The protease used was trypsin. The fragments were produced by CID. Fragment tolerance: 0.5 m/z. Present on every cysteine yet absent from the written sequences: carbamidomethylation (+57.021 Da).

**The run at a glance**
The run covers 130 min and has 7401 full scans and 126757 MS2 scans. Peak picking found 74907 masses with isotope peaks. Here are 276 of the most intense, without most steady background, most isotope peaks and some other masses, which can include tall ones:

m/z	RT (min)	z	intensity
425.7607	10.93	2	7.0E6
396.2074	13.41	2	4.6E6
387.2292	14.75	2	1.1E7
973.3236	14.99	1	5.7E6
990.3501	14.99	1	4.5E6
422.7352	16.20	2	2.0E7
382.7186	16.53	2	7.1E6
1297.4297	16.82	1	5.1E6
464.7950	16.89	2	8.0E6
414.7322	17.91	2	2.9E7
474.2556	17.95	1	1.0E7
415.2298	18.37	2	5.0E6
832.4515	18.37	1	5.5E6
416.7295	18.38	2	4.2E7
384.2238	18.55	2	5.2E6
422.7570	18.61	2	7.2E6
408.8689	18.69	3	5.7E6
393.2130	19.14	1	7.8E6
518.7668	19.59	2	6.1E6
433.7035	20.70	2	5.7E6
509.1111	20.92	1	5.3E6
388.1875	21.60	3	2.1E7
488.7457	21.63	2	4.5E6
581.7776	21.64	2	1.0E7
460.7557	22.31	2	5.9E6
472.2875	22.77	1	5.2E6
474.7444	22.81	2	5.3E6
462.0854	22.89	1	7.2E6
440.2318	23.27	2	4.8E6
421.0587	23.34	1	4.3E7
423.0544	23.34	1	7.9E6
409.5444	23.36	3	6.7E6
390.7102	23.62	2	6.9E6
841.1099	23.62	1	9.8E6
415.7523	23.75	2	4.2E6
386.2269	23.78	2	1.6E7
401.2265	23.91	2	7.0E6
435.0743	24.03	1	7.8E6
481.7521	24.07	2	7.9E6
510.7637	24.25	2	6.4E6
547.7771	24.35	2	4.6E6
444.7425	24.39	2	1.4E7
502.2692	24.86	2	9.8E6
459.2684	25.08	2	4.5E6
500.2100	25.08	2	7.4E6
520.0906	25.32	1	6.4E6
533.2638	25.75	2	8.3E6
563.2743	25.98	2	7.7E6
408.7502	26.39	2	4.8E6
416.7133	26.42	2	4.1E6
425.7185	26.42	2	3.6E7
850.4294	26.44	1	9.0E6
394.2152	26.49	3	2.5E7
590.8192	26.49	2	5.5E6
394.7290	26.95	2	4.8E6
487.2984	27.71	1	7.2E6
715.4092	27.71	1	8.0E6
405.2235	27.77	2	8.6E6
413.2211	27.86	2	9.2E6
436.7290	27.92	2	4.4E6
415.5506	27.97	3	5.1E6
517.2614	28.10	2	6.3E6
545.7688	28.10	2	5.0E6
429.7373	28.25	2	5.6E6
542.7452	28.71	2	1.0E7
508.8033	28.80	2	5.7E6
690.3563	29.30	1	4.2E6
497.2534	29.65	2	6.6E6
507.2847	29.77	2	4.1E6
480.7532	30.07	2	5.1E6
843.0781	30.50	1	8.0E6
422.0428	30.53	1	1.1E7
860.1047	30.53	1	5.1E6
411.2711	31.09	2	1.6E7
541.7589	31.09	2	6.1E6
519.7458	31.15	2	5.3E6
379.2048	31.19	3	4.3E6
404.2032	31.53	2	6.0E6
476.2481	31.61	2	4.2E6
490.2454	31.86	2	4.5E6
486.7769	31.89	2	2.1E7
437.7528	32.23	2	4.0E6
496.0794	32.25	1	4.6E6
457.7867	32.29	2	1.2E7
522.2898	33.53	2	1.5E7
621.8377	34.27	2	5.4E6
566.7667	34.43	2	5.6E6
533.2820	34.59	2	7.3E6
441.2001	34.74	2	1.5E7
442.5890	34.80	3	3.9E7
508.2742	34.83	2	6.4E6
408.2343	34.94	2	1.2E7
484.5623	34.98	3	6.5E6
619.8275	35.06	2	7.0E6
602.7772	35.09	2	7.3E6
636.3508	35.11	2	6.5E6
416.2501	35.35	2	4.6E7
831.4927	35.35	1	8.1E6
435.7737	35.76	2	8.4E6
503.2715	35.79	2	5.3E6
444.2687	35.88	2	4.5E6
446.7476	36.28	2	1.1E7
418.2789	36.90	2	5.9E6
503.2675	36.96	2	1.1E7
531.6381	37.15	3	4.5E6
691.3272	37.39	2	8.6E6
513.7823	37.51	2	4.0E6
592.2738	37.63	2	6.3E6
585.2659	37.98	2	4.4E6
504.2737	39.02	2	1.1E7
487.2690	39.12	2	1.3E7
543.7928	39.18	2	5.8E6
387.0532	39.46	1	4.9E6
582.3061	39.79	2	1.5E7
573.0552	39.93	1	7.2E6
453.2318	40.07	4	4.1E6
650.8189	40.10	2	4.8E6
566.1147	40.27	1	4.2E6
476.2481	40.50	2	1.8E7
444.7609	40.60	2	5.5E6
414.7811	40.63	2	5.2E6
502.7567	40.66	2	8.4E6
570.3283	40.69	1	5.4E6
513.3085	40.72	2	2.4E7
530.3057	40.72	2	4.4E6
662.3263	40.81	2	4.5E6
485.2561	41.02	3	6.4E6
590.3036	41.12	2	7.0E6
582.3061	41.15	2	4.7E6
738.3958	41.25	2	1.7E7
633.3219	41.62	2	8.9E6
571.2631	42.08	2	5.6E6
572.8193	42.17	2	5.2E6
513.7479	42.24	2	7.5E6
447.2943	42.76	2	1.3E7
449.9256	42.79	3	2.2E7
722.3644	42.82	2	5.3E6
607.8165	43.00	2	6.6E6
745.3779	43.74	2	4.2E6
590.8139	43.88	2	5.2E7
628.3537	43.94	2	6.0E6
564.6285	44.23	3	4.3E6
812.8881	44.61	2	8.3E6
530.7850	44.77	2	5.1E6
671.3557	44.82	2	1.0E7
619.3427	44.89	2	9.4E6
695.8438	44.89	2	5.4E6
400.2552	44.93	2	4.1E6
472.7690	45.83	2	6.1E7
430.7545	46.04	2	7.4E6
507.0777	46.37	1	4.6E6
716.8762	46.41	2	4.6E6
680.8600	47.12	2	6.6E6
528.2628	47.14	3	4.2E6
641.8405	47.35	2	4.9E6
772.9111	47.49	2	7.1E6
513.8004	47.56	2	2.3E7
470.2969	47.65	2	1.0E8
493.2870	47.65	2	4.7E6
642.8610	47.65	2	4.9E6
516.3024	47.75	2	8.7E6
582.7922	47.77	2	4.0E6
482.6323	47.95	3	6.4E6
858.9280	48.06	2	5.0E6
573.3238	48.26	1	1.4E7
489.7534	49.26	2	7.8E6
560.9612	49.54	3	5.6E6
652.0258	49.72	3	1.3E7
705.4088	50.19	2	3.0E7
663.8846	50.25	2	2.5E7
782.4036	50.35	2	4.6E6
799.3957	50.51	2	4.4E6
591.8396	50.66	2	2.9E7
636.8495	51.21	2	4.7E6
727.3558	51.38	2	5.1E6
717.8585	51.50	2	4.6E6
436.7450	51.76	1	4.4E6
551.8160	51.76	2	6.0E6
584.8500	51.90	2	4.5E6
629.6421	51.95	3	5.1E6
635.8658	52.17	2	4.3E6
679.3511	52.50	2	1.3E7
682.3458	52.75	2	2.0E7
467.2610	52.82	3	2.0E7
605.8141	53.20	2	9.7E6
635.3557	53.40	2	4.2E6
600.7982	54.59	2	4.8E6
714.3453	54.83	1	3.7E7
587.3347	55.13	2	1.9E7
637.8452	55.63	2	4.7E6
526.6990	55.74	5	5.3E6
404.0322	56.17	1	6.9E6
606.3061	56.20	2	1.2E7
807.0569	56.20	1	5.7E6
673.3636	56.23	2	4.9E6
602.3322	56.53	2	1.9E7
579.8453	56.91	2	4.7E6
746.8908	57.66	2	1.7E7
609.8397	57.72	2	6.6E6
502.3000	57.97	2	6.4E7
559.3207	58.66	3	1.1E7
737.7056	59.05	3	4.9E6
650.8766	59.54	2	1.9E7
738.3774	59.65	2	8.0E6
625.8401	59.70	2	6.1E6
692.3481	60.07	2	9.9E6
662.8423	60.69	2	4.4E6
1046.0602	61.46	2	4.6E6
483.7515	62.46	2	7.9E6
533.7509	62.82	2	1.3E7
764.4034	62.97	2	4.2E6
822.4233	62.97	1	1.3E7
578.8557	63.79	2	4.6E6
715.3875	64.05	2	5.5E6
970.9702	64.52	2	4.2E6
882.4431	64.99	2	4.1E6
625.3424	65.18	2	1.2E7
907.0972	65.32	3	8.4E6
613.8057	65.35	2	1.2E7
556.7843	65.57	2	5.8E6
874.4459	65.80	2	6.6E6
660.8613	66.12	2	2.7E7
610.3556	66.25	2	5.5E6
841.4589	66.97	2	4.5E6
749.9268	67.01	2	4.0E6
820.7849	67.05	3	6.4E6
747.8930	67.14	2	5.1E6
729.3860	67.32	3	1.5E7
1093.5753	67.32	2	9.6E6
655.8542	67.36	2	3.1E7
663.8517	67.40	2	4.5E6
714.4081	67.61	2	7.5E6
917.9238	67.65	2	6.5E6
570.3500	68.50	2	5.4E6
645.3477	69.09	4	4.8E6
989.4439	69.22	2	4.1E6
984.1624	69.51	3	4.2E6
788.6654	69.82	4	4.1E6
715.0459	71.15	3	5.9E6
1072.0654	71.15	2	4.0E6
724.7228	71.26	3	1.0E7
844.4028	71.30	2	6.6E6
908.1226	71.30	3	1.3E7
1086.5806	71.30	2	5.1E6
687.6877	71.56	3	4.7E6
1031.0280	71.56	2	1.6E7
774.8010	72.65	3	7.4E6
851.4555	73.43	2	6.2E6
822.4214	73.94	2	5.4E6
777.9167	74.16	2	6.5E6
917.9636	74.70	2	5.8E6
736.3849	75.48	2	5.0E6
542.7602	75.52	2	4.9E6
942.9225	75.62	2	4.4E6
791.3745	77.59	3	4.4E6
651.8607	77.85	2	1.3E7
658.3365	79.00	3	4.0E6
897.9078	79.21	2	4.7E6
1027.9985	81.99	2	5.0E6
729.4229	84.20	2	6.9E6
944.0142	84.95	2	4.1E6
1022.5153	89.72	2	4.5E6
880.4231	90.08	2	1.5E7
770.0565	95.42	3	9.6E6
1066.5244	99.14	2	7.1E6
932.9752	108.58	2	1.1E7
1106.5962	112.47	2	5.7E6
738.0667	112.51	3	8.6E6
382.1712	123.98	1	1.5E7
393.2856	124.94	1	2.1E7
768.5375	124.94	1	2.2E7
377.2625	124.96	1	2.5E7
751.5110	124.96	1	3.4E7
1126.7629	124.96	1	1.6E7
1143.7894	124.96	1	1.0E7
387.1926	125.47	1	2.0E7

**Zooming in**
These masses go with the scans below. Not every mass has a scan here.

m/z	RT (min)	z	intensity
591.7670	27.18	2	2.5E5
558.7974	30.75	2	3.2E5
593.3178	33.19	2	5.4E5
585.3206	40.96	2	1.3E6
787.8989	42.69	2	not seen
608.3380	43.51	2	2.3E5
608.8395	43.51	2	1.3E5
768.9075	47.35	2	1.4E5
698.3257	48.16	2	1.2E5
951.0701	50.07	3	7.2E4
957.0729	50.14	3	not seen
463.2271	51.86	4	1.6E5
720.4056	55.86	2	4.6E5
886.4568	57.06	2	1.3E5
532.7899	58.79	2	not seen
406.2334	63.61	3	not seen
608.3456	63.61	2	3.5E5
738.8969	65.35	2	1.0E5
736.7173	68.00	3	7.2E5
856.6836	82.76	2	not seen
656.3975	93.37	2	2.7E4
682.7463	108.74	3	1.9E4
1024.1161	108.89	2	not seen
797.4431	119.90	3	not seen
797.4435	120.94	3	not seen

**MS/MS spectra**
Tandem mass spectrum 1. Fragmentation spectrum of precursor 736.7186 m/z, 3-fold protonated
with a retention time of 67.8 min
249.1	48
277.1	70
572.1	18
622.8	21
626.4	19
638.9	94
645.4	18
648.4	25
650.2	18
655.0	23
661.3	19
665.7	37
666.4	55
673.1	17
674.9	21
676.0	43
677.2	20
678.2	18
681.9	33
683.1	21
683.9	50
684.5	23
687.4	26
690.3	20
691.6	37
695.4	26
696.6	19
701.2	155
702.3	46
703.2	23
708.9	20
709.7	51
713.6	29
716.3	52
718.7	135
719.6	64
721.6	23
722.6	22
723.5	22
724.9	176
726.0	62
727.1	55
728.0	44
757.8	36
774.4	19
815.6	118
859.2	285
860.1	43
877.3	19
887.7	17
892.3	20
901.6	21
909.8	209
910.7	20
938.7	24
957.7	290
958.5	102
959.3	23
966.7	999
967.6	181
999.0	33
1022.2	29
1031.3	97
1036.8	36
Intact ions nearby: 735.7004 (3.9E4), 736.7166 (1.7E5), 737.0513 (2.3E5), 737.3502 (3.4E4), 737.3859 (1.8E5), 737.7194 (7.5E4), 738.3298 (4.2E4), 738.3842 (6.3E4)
Peak labels: 249.1 a_2; 277.1 b_2; 638.9 y_19-H2O 3+; 815.6 y_16 2+; 859.2 y_17 2+; 909.8 y_18 2+; 957.7 y_19-H2O 2+; 966.7 y_19 2+; 1031.3 y_20 2+ or b_20 2+
Putative peptide: FENTSDALSAATLLIDSKPSK (prob. 99%)

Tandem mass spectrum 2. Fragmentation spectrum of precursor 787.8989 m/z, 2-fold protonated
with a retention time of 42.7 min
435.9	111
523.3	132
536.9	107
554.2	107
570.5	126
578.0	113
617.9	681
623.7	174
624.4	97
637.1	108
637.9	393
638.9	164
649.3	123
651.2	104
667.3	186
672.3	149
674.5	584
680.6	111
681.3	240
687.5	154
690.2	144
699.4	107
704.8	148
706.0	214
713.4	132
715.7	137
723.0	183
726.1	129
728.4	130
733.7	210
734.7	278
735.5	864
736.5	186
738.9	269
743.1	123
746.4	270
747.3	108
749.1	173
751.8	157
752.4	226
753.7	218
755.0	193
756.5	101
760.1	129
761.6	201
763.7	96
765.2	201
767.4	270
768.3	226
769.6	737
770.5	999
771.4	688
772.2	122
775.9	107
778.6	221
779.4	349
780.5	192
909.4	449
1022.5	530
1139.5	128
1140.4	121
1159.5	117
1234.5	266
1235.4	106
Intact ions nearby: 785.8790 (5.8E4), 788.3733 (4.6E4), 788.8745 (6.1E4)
Peak labels: 617.9 y_10 2+; 674.5 y_11 2+; 767.4 y_6; 909.4 b_8; 1234.5 y_10; 1235.4 y_10 isotope
Putative peptide: LNLPQNQTDNVYR (prob. 90%)

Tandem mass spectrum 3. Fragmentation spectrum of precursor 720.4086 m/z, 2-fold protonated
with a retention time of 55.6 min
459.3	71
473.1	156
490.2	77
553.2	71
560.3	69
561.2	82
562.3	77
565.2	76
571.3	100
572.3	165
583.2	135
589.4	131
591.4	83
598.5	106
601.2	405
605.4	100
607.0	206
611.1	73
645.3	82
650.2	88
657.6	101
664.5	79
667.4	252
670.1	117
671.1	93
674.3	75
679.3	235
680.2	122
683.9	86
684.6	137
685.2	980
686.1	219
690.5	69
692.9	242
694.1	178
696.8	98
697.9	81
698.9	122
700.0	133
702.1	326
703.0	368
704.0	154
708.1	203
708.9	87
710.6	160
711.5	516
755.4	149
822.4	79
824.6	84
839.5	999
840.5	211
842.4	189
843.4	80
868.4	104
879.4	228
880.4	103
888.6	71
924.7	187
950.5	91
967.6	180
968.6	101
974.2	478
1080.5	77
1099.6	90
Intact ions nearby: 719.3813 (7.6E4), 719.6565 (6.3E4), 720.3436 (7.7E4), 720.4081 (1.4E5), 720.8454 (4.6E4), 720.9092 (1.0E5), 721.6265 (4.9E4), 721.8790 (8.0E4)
Peak labels: 459.3 y_4; 473.1 b_4; 572.3 y_5; 583.2 b_5-H2O; 601.2 b_5; 605.4 y_11 2+; 711.5 p-H2O 2+; 822.4 y_8-NH3; 839.5 y_8; 840.5 y_8 isotope; 868.4 b_8; 950.5 y_9-NH3; 967.6 y_9; 968.6 y_9 isotope; 1080.5 y_10
Putative peptide: TEELQPAVLNVVK (prob. 99%)

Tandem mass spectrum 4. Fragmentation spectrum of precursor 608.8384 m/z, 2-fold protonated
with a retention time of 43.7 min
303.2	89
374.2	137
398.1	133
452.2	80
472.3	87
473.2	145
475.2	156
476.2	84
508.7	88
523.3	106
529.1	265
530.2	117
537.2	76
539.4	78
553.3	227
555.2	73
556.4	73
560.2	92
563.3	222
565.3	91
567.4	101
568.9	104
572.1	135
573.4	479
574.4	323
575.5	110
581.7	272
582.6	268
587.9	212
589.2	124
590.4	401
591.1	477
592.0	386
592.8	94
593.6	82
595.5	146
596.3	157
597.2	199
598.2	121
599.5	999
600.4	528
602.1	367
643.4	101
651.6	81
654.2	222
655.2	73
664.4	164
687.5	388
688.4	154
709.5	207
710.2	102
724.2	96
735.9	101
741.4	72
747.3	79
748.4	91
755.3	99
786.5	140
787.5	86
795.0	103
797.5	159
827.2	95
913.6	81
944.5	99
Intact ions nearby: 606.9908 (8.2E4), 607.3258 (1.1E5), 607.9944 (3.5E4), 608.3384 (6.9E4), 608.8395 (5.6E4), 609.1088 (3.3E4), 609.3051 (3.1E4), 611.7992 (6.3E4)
Peak labels: 303.2 y_3; 374.2 y_4; 475.2 y_5; 529.1 b_5; 530.2 b_5 isotope; 556.4 y_6-H2O; 599.5 p-H2O 2+; 687.5 y_7; 688.4 y_7 isotope; 741.4 b_7; 786.5 y_8; 787.5 y_8 isotope; 913.6 b_9
Putative peptide: NSDLVIVTAGAR with an M+1 precursor (prob. 99%)

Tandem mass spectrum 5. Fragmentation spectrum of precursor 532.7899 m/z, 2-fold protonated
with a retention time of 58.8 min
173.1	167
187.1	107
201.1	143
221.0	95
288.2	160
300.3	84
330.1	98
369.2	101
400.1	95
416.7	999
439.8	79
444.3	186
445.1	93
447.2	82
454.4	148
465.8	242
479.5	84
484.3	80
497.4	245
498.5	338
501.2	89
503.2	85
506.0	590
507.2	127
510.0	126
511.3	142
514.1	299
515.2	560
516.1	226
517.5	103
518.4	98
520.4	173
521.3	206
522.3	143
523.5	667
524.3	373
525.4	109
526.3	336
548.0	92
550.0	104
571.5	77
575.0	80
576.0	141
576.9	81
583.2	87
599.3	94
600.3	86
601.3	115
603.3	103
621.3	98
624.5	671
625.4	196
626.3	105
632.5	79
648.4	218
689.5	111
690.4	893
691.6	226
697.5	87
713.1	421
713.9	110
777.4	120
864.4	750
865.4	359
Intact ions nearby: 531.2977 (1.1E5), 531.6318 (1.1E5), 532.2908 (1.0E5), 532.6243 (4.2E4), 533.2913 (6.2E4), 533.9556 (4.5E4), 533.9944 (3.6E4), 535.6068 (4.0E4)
Peak labels: 173.1 a_2; 201.1 b_2; 288.2 y_2 or b_3; 369.2 y_3-H2O; 444.3 y_4; 515.2 y_5; 516.1 y_5 isotope; 523.5 p-H2O 2+; 550.0 b_5; 603.3 b_6-H2O; 621.3 b_6; 777.4 y_7 or b_8; 864.4 y_8; 865.4 y_8 isotope
Putative peptide: SISDFAGVLR (prob. 98%)

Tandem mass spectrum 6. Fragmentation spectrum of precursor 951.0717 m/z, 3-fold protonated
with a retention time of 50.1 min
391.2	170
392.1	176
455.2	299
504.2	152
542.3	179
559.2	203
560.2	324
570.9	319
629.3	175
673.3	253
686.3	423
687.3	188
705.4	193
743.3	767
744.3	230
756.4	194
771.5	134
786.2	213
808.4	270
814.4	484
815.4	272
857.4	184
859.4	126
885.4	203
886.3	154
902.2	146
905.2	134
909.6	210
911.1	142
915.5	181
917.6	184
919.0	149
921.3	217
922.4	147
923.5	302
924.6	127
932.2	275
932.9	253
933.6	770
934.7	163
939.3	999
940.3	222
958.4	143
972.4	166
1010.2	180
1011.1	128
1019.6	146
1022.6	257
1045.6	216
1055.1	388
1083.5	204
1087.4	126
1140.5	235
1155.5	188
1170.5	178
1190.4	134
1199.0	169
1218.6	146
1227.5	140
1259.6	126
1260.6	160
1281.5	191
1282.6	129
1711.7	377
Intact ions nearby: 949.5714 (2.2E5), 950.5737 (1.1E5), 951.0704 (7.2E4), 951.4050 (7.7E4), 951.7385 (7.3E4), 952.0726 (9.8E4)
Peak labels: 455.2 y_5; 542.3 y_6; 570.9 y_14 2+; 629.3 y_7; 686.3 y_8; 687.3 y_8 isotope; 743.3 y_9; 744.3 y_9 isotope; 786.2 y_18 2+; 808.4 b_8; 814.4 y_10; 815.4 y_10 isotope; 885.4 y_11; 905.2 b_18 2+; 921.3 b_9-H2O; 922.4 b_9-H2O isotope; 939.3 b_9; 972.4 y_12; 1019.6 b_21 2+; 1022.6 y_23 2+; 1055.1 b_22 2+; 1083.5 b_23 2+; 1087.4 y_24 2+; 1140.5 y_14; 1155.5 b_25 2+; 1199.0 b_26 2+; 1218.6 b_27-H2O 2+; 1227.5 b_27 2+; 1281.5 b_13; 1282.6 b_13 isotope; 1711.7 b_17
Putative peptide: MYQGAGAEMPGGMDEDAPASAAGGSSGPGPK (prob. 90%)

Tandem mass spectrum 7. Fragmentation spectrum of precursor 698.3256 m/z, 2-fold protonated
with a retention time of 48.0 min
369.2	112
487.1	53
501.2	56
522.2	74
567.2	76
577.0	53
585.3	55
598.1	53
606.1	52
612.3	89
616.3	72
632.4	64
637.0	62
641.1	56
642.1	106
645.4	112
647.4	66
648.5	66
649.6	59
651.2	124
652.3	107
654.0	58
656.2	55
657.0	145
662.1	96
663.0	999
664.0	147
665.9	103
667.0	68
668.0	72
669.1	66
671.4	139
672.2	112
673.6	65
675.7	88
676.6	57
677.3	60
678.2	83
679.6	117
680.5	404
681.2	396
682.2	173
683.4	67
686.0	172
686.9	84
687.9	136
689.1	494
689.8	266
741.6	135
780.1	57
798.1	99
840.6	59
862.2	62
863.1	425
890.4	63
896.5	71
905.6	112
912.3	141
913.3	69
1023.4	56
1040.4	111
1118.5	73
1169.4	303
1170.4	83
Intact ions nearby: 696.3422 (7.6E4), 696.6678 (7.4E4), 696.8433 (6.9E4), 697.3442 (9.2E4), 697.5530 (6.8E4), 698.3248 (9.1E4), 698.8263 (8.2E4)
Peak labels: 522.2 y_4; 585.3 y_9 2+; 598.1 b_5; 642.1 y_10 2+; 651.2 y_5; 689.1 p-H2O 2+; 798.1 y_6; 912.3 y_7; 913.3 y_7 isotope; 1023.4 y_8-NH3; 1040.4 y_8; 1118.5 b_9; 1169.4 y_9; 1170.4 y_9 isotope
Putative peptide: ILEQNFEEDMK (prob. 99%)

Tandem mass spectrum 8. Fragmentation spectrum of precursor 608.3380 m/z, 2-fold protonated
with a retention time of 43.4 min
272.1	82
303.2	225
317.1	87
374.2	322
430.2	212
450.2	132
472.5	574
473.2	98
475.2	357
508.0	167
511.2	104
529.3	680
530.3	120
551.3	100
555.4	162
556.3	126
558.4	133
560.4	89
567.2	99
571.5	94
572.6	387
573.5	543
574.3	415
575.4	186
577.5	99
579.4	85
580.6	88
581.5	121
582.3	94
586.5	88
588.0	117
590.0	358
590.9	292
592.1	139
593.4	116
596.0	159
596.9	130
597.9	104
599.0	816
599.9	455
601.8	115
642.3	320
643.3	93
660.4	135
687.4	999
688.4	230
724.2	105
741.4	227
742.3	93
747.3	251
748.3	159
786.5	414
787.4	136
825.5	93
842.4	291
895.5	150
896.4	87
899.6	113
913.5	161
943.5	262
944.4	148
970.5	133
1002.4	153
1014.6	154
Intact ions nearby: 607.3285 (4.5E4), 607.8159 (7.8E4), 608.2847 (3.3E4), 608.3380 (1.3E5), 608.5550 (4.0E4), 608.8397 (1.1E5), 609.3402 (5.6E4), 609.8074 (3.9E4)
Peak labels: 303.2 y_3; 317.1 b_3; 374.2 y_4; 430.2 b_4; 450.2 y_9 2+; 475.2 y_5; 508.0 y_10 2+; 511.2 b_5-H2O; 529.3 b_5; 530.3 b_5 isotope; 551.3 y_11 2+; 574.3 y_6; 575.4 y_6 isotope; 599.0 p-H2O 2+; 642.3 b_6; 643.3 b_6 isotope; 687.4 y_7; 688.4 y_7 isotope; 741.4 b_7; 742.3 b_7 isotope; 786.5 y_8; 787.4 y_8 isotope; 825.5 b_8-NH3; 842.4 b_8; 895.5 b_9-H2O; 899.6 y_9; 913.5 b_9; 970.5 b_10; 1014.6 y_10
Putative peptide: NSDLVIVTAGAR (prob. 99%)

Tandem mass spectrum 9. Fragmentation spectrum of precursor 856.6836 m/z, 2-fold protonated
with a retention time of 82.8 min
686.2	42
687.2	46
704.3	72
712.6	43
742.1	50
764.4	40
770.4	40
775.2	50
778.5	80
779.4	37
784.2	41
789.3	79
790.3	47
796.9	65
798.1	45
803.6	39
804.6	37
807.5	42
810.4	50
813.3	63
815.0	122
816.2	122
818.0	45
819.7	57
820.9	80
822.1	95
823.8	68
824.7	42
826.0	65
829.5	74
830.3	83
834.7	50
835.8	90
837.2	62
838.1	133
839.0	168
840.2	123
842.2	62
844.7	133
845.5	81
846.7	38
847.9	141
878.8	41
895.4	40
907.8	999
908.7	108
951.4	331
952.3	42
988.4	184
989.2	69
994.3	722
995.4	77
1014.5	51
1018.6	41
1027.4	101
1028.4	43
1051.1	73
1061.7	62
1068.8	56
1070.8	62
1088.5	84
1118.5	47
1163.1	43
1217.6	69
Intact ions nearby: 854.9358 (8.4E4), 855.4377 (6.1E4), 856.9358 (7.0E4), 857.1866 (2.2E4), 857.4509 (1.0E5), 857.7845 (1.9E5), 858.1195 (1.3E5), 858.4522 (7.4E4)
Peak labels: none made
Putative peptide: unknown

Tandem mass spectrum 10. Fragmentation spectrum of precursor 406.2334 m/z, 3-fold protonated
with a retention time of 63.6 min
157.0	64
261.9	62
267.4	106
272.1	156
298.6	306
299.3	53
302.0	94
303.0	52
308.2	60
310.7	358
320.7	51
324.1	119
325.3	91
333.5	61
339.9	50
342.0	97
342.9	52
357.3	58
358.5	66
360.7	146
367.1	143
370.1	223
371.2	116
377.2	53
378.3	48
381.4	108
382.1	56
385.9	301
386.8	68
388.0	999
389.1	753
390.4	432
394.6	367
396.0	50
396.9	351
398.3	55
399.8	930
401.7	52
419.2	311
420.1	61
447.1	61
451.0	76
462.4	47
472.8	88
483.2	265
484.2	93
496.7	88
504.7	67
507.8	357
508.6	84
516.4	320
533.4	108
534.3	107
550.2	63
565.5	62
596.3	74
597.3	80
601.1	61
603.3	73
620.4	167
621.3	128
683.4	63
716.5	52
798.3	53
Peak labels: 267.4 y_4 2+; 272.1 y_2; 298.6 b_6 2+; 310.7 y_5 2+; 342.0 b_7 2+ or a_4; 367.1 y_6 2+; 370.1 b_4; 390.4 b_8-H2O 2+; 419.2 y_3; 420.1 y_3 isotope; 472.8 b_9 2+; 483.2 b_5; 484.2 b_5 isotope; 516.4 y_9 2+; 533.4 y_4; 596.3 b_6; 620.4 y_5; 683.4 b_7
Putative peptide: ALNALLSNFPR with an M+1 precursor (prob. 99%)

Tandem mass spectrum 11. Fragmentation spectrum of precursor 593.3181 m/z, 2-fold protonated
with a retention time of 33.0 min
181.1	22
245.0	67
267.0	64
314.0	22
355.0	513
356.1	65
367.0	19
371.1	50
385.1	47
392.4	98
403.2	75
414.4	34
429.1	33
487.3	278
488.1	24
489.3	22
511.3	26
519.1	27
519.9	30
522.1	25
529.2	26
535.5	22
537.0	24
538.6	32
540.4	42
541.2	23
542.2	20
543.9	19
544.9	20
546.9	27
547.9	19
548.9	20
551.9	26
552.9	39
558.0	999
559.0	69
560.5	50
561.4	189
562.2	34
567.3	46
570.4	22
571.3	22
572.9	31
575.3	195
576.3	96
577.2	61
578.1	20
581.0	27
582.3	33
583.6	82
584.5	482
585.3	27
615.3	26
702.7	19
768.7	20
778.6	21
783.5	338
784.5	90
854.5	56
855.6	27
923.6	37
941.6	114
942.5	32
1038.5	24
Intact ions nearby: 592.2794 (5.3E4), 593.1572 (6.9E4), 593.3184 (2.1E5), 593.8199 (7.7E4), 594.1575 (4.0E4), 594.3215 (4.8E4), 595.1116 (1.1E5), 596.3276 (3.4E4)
Peak labels: 245.0 b_2; 385.1 b_4-H2O; 392.4 y_9 2+; 403.2 b_4; 487.3 y_5; 488.1 y_5 isotope; 540.4 y_6-H2O; 584.5 p-H2O 2+; 615.3 y_7; 783.5 y_9; 784.5 y_9 isotope; 854.5 y_10; 855.6 y_10 isotope; 923.6 y_11-H2O; 941.6 y_11; 942.5 y_11 isotope; 1038.5 y_12
Putative peptide: M[Oxidation]PSAPAGAGALVK (prob. 99%)

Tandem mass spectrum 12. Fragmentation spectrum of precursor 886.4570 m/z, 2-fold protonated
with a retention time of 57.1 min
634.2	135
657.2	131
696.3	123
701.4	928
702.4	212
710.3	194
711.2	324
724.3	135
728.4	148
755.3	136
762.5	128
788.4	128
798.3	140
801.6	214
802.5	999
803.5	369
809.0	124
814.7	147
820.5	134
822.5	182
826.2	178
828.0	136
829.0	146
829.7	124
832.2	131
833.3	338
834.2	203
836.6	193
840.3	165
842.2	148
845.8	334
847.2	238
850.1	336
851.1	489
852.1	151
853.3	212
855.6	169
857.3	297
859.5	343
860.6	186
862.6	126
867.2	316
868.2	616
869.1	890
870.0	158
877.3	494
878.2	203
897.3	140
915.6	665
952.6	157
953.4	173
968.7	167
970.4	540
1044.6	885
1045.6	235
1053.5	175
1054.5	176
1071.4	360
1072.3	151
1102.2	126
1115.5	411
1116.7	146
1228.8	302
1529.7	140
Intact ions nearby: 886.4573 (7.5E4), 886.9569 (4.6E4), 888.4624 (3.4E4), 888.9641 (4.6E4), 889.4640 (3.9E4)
Peak labels: 657.2 b_6; 701.4 y_7; 702.4 y_7 isotope; 710.3 b_7-H2O; 711.2 b_7-NH3; 728.4 b_7; 802.5 y_8; 803.5 y_8 isotope; 829.7 y_16 2+; 840.3 b_8-NH3; 857.3 b_8; 877.3 p-H2O 2+; 915.6 y_9; 953.4 b_9-NH3; 970.4 b_9; 1044.6 y_10; 1045.6 y_10 isotope; 1053.5 b_10-H2O; 1054.5 b_10-NH3; 1071.4 b_10; 1072.3 b_10 isotope; 1115.5 y_11; 1116.7 y_11 isotope; 1228.8 y_12; 1529.7 y_15
Putative peptide: NQDGELAELTPTTAALK (prob. 99%)

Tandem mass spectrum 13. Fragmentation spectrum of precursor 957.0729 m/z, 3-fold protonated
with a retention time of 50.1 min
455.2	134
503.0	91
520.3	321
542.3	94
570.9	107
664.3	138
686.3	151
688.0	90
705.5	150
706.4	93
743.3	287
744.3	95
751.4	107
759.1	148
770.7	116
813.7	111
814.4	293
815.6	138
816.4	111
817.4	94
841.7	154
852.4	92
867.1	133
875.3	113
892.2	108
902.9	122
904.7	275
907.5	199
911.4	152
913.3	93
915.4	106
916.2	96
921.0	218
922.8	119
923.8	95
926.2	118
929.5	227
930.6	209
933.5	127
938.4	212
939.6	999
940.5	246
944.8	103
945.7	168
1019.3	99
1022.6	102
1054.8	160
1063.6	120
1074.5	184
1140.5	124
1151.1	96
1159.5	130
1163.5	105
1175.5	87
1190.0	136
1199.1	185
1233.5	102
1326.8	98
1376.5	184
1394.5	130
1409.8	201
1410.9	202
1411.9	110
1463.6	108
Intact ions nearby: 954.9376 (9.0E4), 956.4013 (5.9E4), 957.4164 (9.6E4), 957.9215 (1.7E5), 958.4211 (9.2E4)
Peak labels: 455.2 y_5; 542.3 y_6; 570.9 y_14 2+; 686.3 y_8; 743.3 y_9; 744.3 y_9 isotope; 814.4 y_10; 815.6 y_10 isotope; 939.6 b_9 or b_19-H2O 2+; 1140.5 y_14; 1159.5 y_26 2+; 1163.5 b_25 2+; 1326.8 y_16; 1394.5 b_14-H2O
Putative peptide: MYQGAGAEMPGGM[Oxidation]DEDAPASAAGGSSGPGPK with an M+2 precursor (prob. 65%); alternatively M[Oxidation]YQGAGAEMPGGMDEDAPASAAGGSSGPGPK with an M+2 precursor (prob. 20%)

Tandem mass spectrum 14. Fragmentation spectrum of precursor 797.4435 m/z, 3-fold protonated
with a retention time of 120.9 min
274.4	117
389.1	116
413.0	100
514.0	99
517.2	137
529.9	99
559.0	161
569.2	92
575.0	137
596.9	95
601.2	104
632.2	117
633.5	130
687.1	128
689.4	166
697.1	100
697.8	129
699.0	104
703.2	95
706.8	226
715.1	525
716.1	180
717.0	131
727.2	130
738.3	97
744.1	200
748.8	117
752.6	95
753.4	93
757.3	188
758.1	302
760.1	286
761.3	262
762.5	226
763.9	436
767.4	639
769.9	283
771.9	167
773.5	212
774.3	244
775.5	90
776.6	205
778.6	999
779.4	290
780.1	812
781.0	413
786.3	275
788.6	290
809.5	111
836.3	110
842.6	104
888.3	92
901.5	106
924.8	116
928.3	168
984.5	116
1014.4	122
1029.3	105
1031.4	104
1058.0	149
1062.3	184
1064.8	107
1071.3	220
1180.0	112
Peak labels: 274.4 y_2; 389.1 y_3; 517.2 y_4; 689.4 y_6; 715.1 b_14 2+; 760.1 y_15 2+; 771.9 b_15 2+; 774.3 b_7; 775.5 b_7 isotope; 901.5 b_18 2+; 984.5 b_9; 1014.4 y_20 2+; 1071.3 y_21 2+
Putative peptide: TFILDAIPLAVGAFLSATAQDVR with an M+1 precursor (prob. 75%)

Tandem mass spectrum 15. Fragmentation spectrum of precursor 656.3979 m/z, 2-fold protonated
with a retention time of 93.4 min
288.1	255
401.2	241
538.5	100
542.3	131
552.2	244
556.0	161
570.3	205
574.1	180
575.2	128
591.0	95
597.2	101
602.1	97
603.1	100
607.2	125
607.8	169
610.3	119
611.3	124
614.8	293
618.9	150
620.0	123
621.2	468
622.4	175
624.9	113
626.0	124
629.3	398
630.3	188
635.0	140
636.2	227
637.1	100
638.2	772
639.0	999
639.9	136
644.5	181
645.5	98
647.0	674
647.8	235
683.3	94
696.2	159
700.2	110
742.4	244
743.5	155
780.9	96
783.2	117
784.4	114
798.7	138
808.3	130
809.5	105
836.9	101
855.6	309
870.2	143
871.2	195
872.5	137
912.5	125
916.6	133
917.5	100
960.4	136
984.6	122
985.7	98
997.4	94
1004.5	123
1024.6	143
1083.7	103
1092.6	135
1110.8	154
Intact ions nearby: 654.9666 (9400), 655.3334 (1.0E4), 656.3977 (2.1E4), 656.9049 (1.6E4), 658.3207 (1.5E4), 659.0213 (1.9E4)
Peak labels: 288.1 y_2; 401.2 y_3; 552.2 b_5-H2O; 570.3 b_5; 611.3 y_5-H2O; 629.3 y_5; 630.3 y_5 isotope; 647.0 p-H2O 2+; 683.3 b_6; 742.4 y_6; 855.6 y_7; 984.6 y_8; 985.7 y_8 isotope; 1083.7 y_9
Putative peptide: EVVELLDILLR (prob. 99%)

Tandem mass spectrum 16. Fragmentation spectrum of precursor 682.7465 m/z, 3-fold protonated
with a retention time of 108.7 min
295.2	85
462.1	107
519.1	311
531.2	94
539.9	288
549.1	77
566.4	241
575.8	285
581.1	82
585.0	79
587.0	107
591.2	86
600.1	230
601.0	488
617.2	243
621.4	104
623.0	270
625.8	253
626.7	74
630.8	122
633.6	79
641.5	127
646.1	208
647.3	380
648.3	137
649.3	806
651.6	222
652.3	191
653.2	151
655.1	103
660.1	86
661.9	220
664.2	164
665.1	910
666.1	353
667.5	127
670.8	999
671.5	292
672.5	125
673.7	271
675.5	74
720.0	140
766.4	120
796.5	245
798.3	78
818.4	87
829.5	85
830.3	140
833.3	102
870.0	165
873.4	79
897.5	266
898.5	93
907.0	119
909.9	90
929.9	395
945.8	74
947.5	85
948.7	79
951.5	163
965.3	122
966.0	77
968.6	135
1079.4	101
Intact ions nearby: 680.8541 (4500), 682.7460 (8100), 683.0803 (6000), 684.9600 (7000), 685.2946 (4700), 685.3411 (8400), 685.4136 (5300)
Peak labels: 539.9 b_11 2+; 625.8 b_13 2+; 641.5 y_11 2+; 652.3 b_7; 796.5 y_6; 897.5 y_7; 898.5 y_7 isotope; 968.6 y_8
Putative peptide: VASLPAIISLLATPYLLYK (prob. 80%)

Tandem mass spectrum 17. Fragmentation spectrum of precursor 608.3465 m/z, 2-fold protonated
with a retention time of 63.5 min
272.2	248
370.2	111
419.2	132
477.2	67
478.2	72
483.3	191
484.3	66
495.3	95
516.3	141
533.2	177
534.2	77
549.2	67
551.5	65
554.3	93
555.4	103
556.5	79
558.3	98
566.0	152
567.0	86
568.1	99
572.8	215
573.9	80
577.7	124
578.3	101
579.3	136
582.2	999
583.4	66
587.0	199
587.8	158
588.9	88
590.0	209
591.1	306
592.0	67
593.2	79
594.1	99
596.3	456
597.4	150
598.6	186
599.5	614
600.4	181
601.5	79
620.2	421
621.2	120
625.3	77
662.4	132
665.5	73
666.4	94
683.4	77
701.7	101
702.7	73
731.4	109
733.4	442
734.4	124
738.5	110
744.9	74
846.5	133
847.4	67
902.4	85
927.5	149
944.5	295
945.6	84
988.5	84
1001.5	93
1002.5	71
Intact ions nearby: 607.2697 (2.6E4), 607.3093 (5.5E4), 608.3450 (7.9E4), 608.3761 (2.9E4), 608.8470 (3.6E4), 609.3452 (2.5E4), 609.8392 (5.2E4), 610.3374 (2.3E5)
Peak labels: 272.2 y_2; 370.2 b_4; 419.2 y_3; 483.3 b_5; 484.3 b_5 isotope; 533.2 y_4; 534.2 y_4 isotope; 572.8 y_10 2+; 578.3 b_6-H2O; 579.3 b_6-NH3; 596.3 b_6; 597.4 b_6 isotope; 599.5 p-H2O 2+; 620.2 y_5; 621.2 y_5 isotope; 666.4 b_7-NH3; 683.4 b_7; 733.4 y_6; 734.4 y_6 isotope; 846.5 y_7; 847.4 y_7 isotope; 927.5 b_9-NH3; 944.5 b_9; 945.6 b_9 isotope
Putative peptide: ALNALLSNFPR (prob. 99%)

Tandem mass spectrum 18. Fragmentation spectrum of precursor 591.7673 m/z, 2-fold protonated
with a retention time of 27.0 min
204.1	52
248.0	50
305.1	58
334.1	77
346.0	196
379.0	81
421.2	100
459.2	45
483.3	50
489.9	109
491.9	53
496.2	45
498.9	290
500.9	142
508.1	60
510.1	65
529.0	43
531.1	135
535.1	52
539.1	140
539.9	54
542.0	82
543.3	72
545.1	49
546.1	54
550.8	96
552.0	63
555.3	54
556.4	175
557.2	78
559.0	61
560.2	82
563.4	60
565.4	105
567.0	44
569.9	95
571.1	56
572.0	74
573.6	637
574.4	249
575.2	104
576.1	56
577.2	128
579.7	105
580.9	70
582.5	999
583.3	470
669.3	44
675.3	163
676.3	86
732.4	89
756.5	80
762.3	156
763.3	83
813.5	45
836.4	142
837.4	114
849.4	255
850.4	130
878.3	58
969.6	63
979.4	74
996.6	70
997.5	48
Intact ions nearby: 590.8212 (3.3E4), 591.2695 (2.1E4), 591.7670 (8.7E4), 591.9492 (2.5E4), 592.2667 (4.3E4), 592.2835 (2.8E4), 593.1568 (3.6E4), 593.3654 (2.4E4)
Peak labels: 204.1 y_2; 305.1 y_3; 334.1 b_3; 421.2 b_4; 489.9 y_10-H2O 2+; 498.9 y_10 2+; 508.1 b_5; 531.1 y_5; 577.2 b_6-H2O; 582.5 p-H2O 2+; 675.3 y_7; 676.3 y_7 isotope; 762.3 y_8; 763.3 y_8 isotope; 849.4 y_9; 850.4 y_9 isotope; 878.3 b_9; 979.4 b_10; 996.6 y_10; 997.5 y_10 isotope
Putative peptide: DAFSSSGPETGK (prob. 99%)

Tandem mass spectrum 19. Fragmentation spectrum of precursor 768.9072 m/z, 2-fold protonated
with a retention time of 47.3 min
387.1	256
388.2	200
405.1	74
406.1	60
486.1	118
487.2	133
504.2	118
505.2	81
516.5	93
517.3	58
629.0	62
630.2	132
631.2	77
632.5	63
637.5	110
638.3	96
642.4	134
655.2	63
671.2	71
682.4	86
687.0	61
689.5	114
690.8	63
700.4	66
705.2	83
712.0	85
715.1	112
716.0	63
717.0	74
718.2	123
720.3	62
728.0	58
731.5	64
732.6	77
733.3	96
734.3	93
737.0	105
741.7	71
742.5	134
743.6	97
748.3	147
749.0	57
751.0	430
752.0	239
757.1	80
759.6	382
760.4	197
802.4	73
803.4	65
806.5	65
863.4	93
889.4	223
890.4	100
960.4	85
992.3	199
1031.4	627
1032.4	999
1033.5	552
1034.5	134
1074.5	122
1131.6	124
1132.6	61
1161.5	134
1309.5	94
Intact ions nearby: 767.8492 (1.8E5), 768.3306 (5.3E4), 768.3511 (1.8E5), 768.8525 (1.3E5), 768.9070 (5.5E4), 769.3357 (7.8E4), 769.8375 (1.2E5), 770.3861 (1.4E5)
Peak labels: 630.2 b_6-H2O; 642.4 y_6; 718.2 b_7-NH3; 759.6 p-H2O 2+; 802.4 y_7; 889.4 y_8; 890.4 y_8 isotope; 960.4 y_9; 992.3 b_9; 1074.5 y_10; 1161.5 y_11
Putative peptide: YVLSNASCPVTVVK (prob. 99%)

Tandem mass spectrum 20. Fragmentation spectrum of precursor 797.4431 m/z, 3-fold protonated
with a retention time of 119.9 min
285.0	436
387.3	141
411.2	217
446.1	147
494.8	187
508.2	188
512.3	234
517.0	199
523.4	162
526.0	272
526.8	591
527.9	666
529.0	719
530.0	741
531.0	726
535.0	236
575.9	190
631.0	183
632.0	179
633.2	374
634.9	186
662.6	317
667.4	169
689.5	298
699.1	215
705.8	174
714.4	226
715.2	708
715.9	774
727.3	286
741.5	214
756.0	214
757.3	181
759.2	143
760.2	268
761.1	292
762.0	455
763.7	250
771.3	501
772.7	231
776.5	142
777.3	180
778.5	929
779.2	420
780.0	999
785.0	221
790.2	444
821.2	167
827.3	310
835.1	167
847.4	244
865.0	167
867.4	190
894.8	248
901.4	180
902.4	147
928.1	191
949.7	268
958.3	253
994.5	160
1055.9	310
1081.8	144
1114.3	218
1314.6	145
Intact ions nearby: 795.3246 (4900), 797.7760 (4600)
Peak labels: 633.2 b_13-H2O 2+; 689.5 y_6; 715.2 b_14 2+; 760.2 y_15 2+; 847.4 y_8; 865.0 y_17 2+; 928.1 b_19-H2O 2+; 958.3 y_19 2+; 1055.9 b_10
Putative peptide: TFILDAIPLAVGAFLSATAQDVR with an M+1 precursor (prob. 60%)

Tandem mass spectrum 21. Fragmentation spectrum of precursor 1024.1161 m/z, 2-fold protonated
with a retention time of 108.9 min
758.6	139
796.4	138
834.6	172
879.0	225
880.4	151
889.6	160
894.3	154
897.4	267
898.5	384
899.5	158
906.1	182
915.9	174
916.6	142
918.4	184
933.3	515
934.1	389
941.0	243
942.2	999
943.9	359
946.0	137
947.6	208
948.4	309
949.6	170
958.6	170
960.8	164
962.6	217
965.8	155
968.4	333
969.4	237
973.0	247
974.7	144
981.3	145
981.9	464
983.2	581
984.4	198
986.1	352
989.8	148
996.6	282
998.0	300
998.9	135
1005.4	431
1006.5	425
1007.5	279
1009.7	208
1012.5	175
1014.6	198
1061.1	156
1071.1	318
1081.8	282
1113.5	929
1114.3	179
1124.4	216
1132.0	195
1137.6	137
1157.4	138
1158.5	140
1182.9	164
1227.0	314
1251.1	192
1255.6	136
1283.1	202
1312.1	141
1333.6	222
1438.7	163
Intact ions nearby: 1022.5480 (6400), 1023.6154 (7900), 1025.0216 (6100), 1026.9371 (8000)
Peak labels: none made
Putative peptide: no reliable match

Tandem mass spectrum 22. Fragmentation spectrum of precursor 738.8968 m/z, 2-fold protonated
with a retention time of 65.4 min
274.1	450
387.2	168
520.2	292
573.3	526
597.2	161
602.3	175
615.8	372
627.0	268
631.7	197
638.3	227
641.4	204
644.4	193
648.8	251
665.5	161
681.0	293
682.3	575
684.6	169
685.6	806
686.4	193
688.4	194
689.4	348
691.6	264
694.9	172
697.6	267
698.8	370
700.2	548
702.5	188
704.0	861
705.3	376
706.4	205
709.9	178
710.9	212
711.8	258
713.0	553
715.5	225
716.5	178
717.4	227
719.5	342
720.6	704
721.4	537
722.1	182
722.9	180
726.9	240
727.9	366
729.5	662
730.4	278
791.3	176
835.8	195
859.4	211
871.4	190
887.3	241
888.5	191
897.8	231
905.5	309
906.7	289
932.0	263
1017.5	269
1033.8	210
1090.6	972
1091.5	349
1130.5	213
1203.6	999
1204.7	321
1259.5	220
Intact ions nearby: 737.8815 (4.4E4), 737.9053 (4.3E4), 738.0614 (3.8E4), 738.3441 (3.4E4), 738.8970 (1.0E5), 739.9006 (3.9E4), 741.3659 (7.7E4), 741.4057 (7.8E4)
Peak labels: 274.1 b_2; 387.2 b_3; 573.3 y_5; 602.3 y_11 2+; 644.4 y_6; 682.3 y_12 2+; 729.5 p-H2O 2+; 791.3 y_7; 905.5 y_8; 1017.5 b_9; 1090.6 y_10; 1091.5 y_10 isotope; 1130.5 b_10; 1203.6 y_11; 1204.7 y_11 isotope; 1259.5 b_11
Putative peptide: ICIGQNFALLEAK (prob. 95%)

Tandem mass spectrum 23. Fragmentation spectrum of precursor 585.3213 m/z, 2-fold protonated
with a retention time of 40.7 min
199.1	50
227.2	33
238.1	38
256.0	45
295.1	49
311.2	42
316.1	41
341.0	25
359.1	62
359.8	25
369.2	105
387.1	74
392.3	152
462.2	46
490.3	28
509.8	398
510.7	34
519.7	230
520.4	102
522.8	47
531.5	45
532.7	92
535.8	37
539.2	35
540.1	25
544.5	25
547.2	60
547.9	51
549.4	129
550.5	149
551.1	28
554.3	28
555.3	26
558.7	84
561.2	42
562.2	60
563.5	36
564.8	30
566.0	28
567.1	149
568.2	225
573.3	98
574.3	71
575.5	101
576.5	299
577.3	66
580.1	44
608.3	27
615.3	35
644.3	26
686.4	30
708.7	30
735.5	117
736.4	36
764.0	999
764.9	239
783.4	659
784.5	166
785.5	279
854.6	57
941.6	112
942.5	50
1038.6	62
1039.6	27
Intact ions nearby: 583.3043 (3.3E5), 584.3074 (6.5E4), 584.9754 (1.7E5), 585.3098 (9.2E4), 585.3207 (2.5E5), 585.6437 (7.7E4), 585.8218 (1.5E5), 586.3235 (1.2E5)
Against scan 11, the neutral mass is about 15.99 Da lighter. Recurring here: scan 11's y_7, y_9, y_9 2+, y_10, y_11 and y_12. Moved by the same mass: scan 11's b_4 to 387.1.
Peak labels: 316.1 b_3; 369.2 b_4-H2O; 387.1 b_4; 392.3 y_9 2+; 555.3 b_6; 576.5 p-H2O 2+; 615.3 y_7; 686.4 y_8; 783.4 y_9; 784.5 y_9 isotope; 854.6 y_10; 941.6 y_11; 942.5 y_11 isotope; 1038.6 y_12; 1039.6 y_12 isotope
Putative peptide: MPSAPAGAGALVK (prob. 99%)

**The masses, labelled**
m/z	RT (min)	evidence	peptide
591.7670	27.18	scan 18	DAFSSSGPETGK
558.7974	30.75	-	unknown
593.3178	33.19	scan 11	M[Oxidation]PSAPAGAGALVK
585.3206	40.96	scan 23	MPSAPAGAGALVK
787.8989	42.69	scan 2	LNLPQNQTDNVYR
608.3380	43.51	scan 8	NSDLVIVTAGAR
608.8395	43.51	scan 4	NSDLVIVTAGAR with an M+1 precursor
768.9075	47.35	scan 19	YVLSNASCPVTVVK
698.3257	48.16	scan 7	ILEQNFEEDMK
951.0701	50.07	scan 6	MYQGAGAEMPGGMDEDAPASAAGGSSGPGPK
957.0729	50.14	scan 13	MYQGAGAEMPGGM[Oxidation]DEDAPASAAGGSSGPGPK with an M+2 precursor (site uncertain)
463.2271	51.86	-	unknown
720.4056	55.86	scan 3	TEELQPAVLNVVK
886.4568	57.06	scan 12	NQDGELAELTPTTAALK
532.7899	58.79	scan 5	SISDFAGVLR
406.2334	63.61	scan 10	ALNALLSNFPR with an M+1 precursor
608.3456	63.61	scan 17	ALNALLSNFPR
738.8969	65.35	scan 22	ICIGQNFALLEAK
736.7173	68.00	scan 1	FENTSDALSAATLLIDSKPSK
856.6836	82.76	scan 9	unknown
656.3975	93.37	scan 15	EVVELLDILLR
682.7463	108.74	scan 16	VASLPAIISLLATPYLLYK (uncertain)
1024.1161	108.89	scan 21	unknown
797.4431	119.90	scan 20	TFILDAIPLAVGAFLSATAQDVR with an M+1 precursor (uncertain)
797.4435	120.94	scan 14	TFILDAIPLAVGAFLSATAQDVR with an M+1 precursor (uncertain)